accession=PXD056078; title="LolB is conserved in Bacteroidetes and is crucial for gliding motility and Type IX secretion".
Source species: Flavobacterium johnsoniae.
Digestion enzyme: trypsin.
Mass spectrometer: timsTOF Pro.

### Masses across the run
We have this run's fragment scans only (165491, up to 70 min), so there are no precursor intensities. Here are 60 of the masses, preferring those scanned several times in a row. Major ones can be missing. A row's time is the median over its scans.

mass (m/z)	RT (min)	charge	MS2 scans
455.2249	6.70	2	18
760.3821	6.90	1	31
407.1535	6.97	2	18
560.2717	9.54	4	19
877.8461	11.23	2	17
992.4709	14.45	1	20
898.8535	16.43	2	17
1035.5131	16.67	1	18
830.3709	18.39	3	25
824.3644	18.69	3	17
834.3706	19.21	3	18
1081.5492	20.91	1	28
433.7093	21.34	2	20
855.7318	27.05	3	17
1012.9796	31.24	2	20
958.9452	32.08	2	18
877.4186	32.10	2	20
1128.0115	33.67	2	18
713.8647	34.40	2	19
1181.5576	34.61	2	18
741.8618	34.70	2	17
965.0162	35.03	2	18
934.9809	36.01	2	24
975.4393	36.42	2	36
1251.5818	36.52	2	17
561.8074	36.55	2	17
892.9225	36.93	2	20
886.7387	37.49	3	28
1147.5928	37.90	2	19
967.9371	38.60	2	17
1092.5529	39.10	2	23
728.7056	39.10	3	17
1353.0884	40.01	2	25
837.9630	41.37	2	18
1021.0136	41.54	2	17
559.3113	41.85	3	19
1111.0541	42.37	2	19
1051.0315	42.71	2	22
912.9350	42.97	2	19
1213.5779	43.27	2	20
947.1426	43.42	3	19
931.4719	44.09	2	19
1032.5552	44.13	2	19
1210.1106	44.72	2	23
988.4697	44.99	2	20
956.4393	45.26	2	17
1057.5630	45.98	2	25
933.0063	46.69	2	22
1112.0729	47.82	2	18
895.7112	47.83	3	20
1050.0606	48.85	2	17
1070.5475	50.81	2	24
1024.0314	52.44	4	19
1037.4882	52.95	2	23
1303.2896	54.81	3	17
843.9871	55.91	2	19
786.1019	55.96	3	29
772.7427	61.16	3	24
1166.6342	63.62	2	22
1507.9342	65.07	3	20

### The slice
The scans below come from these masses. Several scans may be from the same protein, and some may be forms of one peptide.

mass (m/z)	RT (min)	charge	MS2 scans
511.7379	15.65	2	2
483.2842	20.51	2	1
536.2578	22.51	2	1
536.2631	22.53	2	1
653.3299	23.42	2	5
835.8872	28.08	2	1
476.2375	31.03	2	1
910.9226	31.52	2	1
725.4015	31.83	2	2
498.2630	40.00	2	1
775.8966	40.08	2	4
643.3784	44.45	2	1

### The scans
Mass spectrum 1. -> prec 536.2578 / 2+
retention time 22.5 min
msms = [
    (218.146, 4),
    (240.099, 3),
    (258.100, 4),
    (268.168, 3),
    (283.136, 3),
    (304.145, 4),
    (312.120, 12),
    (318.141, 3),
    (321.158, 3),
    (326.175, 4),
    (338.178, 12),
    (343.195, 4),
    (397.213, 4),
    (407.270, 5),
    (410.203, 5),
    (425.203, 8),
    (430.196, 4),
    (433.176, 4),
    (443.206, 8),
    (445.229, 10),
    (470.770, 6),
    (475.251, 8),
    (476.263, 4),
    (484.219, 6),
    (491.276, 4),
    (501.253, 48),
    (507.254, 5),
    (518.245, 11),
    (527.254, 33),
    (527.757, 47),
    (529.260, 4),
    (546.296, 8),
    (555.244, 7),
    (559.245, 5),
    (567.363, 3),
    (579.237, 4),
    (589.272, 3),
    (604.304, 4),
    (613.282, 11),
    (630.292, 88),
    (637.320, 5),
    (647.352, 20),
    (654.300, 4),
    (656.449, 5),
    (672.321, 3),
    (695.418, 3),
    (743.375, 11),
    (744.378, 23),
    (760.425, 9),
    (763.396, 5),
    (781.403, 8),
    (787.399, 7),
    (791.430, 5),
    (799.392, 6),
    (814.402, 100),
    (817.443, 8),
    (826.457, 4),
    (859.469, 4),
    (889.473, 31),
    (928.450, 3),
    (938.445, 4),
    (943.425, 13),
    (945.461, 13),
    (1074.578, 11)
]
First choice: QEALEYYR (prob. 99%)
Annotation: b2-H2O 240.099 | b3-NH3 312.120 | y2-NH3 321.158 | y2 338.178 | b4-NH3 425.203 | y3-NH3 484.219 | y3 501.253 | p-H2O 2+ 527.254 | y4 630.292 | y5 743.375 | y6 814.402

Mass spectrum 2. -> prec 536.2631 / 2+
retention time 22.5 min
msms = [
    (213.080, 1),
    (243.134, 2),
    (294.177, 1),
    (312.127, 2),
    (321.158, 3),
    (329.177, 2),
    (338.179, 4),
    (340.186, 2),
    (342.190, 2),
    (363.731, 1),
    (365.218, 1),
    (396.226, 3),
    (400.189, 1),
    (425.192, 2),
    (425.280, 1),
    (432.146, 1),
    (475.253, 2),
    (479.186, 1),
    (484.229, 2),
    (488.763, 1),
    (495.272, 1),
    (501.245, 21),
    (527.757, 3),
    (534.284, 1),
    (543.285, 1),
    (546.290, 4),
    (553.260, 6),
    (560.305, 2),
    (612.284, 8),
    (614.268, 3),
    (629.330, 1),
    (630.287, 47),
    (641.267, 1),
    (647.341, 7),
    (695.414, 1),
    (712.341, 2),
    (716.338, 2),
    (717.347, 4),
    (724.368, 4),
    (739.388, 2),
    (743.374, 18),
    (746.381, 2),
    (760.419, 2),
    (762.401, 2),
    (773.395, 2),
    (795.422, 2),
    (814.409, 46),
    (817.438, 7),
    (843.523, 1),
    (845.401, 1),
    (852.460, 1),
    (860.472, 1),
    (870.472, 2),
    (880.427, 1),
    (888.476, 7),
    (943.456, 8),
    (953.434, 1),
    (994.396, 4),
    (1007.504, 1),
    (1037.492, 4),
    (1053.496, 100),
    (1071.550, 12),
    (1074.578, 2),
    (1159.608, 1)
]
The same precursor as scan 1 and at about the same time. The peaks in common include that scan's y2, y3, y4, y5 and y6.
First choice: QEALEYYR (prob. 99%)
Annotation: int. LE 243.134 | y2-NH3 321.158 | y2 338.179 | y3 501.245 | b5-H2O 553.260 | y4-H2O 612.284 | y4 630.287 | y5 743.374 | y6 814.409 | y7 943.456

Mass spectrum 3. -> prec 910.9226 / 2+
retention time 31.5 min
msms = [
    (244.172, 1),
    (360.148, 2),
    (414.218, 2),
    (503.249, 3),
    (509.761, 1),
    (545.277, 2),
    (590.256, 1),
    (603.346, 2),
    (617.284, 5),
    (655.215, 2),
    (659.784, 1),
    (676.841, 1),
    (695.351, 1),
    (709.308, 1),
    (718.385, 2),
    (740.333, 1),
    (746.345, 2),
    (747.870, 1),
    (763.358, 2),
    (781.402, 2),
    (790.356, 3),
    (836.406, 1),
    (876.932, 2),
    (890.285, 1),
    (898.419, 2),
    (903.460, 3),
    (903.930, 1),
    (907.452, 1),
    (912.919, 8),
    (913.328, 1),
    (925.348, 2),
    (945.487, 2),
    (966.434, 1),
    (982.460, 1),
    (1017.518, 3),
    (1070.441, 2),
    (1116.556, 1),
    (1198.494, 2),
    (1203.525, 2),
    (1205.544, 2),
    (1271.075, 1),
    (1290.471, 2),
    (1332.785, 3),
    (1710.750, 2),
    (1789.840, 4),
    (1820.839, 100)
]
First choice: YPIENPAASDEFNEPK (prob. 60%)
Annotation: b4 503.249 | b5 617.284 | y6-NH3 746.345 | y6 763.358 | p 1820.839

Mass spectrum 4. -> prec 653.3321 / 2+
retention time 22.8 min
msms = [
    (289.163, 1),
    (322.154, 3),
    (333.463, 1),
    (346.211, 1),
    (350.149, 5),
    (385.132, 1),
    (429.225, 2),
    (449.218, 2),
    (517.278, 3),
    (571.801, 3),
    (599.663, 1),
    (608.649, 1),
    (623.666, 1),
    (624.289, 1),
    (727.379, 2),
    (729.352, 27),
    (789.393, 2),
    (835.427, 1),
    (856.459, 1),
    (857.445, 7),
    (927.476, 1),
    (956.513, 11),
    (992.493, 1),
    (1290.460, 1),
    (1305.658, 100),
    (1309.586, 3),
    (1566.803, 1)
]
First choice: YWVKPDVENR (prob. 99%)
Annotation: y2 289.163 | a2 322.154 | b2 350.149 | y7 2+ 429.225 | b3 449.218 | y4 517.278 | y9 2+ 571.801 | y6 729.352 | b6 789.393 | y7 857.445 | y8 956.513 | p 1305.658

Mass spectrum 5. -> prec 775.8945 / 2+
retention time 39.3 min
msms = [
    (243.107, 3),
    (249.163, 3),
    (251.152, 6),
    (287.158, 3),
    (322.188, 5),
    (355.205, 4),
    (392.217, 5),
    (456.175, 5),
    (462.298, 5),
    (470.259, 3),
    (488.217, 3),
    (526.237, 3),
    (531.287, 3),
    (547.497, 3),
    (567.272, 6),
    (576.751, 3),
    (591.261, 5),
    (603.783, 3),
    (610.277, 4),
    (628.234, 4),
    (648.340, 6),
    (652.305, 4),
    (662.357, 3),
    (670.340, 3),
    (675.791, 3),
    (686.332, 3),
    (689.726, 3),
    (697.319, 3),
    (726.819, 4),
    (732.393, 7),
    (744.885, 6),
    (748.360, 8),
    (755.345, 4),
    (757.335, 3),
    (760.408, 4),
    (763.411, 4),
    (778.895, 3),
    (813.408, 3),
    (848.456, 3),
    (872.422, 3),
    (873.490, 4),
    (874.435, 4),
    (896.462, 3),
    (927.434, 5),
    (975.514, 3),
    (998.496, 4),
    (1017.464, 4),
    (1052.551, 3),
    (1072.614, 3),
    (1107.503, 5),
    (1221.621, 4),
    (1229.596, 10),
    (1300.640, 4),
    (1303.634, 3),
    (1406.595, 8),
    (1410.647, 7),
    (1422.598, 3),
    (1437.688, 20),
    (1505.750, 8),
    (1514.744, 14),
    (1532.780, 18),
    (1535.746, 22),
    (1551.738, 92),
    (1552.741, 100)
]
First choice: IHANMIMDYITTK (prob. 90%)
Annotation: b2 251.152 | b3 322.188 | y4 462.298 | b5 567.272 | b11 2+ 652.305 | b6-H2O 662.357 | y10 1229.596 | y11 1300.640 | b11 1303.634 | y12 1437.688

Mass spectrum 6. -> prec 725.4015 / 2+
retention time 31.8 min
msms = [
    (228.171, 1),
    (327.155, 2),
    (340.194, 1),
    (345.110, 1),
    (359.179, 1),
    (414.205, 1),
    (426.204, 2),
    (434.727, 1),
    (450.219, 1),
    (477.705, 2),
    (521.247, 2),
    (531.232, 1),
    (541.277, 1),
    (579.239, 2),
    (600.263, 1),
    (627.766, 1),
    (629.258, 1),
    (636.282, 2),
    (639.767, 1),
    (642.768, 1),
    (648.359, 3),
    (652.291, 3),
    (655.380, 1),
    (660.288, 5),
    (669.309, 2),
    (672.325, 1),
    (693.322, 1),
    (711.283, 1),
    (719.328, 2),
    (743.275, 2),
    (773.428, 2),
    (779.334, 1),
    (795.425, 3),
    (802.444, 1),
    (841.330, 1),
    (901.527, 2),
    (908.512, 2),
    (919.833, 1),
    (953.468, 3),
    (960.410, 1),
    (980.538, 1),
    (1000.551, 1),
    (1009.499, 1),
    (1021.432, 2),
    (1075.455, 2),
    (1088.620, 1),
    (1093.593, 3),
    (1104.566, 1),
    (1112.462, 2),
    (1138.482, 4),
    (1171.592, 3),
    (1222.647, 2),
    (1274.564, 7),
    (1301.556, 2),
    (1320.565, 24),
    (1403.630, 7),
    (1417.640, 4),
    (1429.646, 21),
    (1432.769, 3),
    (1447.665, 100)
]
First choice: KVENALFVVSTDK (prob. 90%)
Annotation: b2 228.171 | y4 450.219 | y6 648.359 | b6 655.380 | y7 795.425 | b7 802.444 | b8 901.527 | y8 908.512 | y10 1093.593 | y11 1222.647

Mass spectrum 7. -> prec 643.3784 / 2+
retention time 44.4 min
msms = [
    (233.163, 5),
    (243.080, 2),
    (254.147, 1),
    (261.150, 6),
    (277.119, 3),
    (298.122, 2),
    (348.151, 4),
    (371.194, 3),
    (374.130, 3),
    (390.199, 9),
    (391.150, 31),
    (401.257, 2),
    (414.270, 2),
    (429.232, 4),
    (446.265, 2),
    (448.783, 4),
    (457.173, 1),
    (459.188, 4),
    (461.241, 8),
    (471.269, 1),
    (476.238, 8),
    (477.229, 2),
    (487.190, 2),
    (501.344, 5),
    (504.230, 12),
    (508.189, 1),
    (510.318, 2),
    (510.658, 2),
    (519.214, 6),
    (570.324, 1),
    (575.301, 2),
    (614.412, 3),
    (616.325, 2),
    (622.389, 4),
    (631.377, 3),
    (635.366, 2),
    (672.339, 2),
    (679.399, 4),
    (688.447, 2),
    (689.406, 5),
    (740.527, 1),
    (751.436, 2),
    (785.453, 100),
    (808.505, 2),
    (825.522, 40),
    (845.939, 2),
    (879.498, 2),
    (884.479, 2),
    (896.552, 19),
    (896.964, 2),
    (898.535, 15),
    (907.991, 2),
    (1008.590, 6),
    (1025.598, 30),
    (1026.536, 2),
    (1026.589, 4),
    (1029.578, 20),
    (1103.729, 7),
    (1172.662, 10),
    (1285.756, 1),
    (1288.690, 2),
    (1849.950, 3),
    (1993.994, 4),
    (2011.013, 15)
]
First choice: IFEAPNLLLQK (prob. 99%)
Annotation: a2 233.163 | b3 390.199 | y8 2+ 448.783 | b4 461.241 | y4 501.344 | y5 614.412 | b6 672.339 | y7-NH3 808.505 | y7 825.522 | y8 896.552 | y9-NH3 1008.590 | y9 1025.598 | y10 1172.662 | p 1285.756

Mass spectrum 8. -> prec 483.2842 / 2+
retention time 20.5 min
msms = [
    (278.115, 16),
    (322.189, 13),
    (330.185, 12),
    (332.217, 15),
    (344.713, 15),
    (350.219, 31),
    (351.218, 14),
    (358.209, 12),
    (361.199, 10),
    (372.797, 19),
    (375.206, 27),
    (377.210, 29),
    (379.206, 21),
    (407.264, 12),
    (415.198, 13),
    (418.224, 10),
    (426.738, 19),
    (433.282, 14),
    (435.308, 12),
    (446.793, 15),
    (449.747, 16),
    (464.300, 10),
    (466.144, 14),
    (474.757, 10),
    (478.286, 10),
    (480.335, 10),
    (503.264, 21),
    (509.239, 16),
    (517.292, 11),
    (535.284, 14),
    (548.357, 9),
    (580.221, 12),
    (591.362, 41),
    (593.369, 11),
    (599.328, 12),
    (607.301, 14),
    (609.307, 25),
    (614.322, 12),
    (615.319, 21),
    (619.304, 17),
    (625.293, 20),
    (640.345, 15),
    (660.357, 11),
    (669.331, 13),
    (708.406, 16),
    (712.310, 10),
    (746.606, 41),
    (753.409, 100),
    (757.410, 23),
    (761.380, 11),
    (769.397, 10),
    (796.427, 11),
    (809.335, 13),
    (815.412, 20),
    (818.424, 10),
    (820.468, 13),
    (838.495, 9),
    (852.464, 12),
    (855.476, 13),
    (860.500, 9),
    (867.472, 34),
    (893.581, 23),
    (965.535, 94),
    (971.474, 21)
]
First choice: IVHLQPMK (prob. 99%)
Annotation: b6 2+ 344.713 | b3 350.219 | y3 375.206 | y6 2+ 377.210 | int. HLQ 379.206 | y7-NH3 2+ 418.224 | y7 2+ 426.738 | y4 503.264 | b5 591.362 | y5-NH3 599.328 | y6 753.409

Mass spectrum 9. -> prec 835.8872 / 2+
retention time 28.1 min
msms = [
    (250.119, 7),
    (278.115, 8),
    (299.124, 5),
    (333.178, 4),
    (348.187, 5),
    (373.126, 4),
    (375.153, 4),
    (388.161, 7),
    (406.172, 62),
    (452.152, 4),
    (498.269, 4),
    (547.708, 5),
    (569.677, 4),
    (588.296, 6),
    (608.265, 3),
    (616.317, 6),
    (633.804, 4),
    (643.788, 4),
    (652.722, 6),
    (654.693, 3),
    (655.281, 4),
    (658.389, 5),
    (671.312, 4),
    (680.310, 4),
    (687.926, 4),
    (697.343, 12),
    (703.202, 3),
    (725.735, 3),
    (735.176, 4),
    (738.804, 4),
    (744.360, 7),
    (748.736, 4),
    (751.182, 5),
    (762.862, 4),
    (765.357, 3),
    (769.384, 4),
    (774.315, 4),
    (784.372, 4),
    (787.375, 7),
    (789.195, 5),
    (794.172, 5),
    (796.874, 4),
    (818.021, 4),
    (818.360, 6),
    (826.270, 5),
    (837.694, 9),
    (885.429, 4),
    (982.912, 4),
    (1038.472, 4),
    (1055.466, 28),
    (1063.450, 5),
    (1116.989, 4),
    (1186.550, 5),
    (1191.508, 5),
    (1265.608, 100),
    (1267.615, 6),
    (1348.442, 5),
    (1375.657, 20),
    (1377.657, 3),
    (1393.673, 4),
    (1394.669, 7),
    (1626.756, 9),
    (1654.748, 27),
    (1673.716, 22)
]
First choice: NYQPIGNDFTSTEGK (prob. 90%)
Annotation: a2 250.119 | b2 278.115 | y3 333.178 | int. STEG 375.153 | b3-H2O 388.161 | b3 406.172 | b5 616.317 | y13 2+ 697.343 | y7 769.384 | b7 787.375 | y10 1055.466 | y12 1265.608 | y13-H2O 1375.657 | y13 1393.673

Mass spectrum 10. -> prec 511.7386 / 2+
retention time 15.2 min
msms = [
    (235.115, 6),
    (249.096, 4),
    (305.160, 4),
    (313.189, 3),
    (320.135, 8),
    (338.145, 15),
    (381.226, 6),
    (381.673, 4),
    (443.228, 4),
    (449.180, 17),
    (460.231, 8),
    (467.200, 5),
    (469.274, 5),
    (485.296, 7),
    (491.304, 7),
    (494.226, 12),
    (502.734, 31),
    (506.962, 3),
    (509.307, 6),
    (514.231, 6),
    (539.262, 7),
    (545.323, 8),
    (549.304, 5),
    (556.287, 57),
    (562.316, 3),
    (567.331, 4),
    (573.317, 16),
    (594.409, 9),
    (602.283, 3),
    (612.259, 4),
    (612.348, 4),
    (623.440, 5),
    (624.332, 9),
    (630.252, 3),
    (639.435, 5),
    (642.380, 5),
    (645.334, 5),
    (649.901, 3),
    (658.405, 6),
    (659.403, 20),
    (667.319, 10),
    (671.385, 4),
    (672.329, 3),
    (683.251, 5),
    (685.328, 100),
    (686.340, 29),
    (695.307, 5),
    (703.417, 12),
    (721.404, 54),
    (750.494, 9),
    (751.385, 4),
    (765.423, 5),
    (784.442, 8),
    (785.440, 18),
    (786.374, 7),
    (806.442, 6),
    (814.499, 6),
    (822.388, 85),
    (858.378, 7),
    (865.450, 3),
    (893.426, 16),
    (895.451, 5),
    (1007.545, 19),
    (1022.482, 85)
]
First choice: EAHEYAFR (prob. 99%)
Annotation: y2-NH3 305.160 | b3-H2O 320.135 | b3 338.145 | b4-H2O 449.180 | p-H2O 2+ 502.734 | y4-NH3 539.262 | y4 556.287 | b5 630.252 | y5-H2O 667.319 | y5 685.328 | y6 822.388 | y7 893.426

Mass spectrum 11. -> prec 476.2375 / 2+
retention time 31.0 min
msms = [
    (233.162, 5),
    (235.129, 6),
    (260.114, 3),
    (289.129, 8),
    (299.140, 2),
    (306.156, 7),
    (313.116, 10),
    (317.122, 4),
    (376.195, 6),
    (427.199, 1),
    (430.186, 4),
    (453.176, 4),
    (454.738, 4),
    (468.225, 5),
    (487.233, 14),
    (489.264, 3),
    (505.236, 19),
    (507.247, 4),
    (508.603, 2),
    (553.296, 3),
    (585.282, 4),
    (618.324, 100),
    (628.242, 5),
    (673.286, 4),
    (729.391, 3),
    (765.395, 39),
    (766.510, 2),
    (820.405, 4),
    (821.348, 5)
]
First choice: WFIENSR (prob. 99%)
Annotation: a2 306.156 | y3 376.195 | y4-H2O 487.233 | y4 505.236 | y5 618.324 | b5-NH3 673.286 | y6 765.395

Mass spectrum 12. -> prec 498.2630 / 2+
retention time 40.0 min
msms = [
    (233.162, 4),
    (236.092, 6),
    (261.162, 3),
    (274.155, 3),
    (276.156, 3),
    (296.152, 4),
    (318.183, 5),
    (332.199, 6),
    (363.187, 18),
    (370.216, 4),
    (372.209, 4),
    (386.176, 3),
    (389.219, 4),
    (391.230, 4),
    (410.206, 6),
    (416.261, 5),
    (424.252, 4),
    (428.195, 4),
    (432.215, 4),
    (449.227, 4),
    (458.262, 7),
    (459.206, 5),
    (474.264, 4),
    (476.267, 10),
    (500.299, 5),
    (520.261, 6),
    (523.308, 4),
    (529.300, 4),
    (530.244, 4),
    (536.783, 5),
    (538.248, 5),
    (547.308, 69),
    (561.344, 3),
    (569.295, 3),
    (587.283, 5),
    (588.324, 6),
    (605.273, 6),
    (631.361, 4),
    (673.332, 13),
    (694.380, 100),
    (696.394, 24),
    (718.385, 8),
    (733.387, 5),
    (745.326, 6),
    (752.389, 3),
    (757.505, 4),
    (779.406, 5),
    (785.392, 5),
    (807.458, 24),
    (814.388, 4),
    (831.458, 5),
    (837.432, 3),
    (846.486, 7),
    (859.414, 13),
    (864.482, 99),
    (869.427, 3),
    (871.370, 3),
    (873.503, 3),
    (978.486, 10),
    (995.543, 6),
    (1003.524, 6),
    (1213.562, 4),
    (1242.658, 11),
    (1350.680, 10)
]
First choice: MGLFALSEK (prob. 99%)
Annotation: int. LF 261.162 | y5 2+ 274.155 | y2 276.156 | int. GLF 318.183 | int. LFA 332.199 | y3 363.187 | int. GLFA 389.219 | b4 449.227 | y4-H2O 458.262 | y4 476.267 | b5 520.261 | y5-H2O 529.300 | y5 547.308 | y6 694.380 | y7 807.458 | y8-H2O 846.486 | y8 864.482

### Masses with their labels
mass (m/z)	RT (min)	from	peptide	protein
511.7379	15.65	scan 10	EAHEYAFR	FAD-dependent pyridine nucleotide-disulphide oxidoreductase (A5FG61)
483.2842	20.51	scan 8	IVHLQPMK	Candidate beta-xylosidase/alpha-L-arabinofuranosidase Glycoside hydrolase family 43 (A5FC13)
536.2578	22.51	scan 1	QEALEYYR	FAD-dependent pyridine nucleotide-disulphide oxidoreductase (A5FG61)
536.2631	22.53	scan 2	QEALEYYR	FAD-dependent pyridine nucleotide-disulphide oxidoreductase (A5FG61)
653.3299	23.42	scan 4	YWVKPDVENR	FAD-dependent pyridine nucleotide-disulphide oxidoreductase (A5FG61)
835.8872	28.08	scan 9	NYQPIGNDFTSTEGK	Candidate beta-xylosidase/alpha-L-arabinofuranosidase Glycoside hydrolase family 43 (A5FC13)
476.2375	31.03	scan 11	WFIENSR	FAD-dependent pyridine nucleotide-disulphide oxidoreductase (A5FG61)
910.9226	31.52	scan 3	YPIENPAASDEFNEPK (uncertain)	Candidate beta-xylosidase/alpha-L-arabinofuranosidase Glycoside hydrolase family 43 (A5FC13), if the peptide is right
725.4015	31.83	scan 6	KVENALFVVSTDK	FAD-dependent pyridine nucleotide-disulphide oxidoreductase (A5FG61)
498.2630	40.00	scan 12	MGLFALSEK	Candidate beta-xylosidase/alpha-L-arabinofuranosidase Glycoside hydrolase family 43 (A5FC13)
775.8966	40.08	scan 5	IHANMIMDYITTK	FAD-dependent pyridine nucleotide-disulphide oxidoreductase (A5FG61)
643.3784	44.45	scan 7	IFEAPNLLLQK	Candidate beta-xylosidase/alpha-L-arabinofuranosidase Glycoside hydrolase family 43 (A5FC13)

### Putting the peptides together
- Scans 1, 2, 4, 5, 6, 10 and 11: 6 peptides of FAD-dependent pyridine nucleotide-disulphide oxidoreductase (Fjoh_2792, A5FG61). These scans cover residues 75-82, 103-115, 152-159, 199-208 and 303-322 of its 322 residues.
- Scans 7, 8, 9 and 12: 4 peptides of Candidate beta-xylosidase/alpha-L-arabinofuranosidase Glycoside hydrolase family 43 (Fjoh_4249, A5FC13). These scans cover residues 290-297, 383-393, 487-501 and 507-515 of its 532 residues. Scan 3 may belong here too.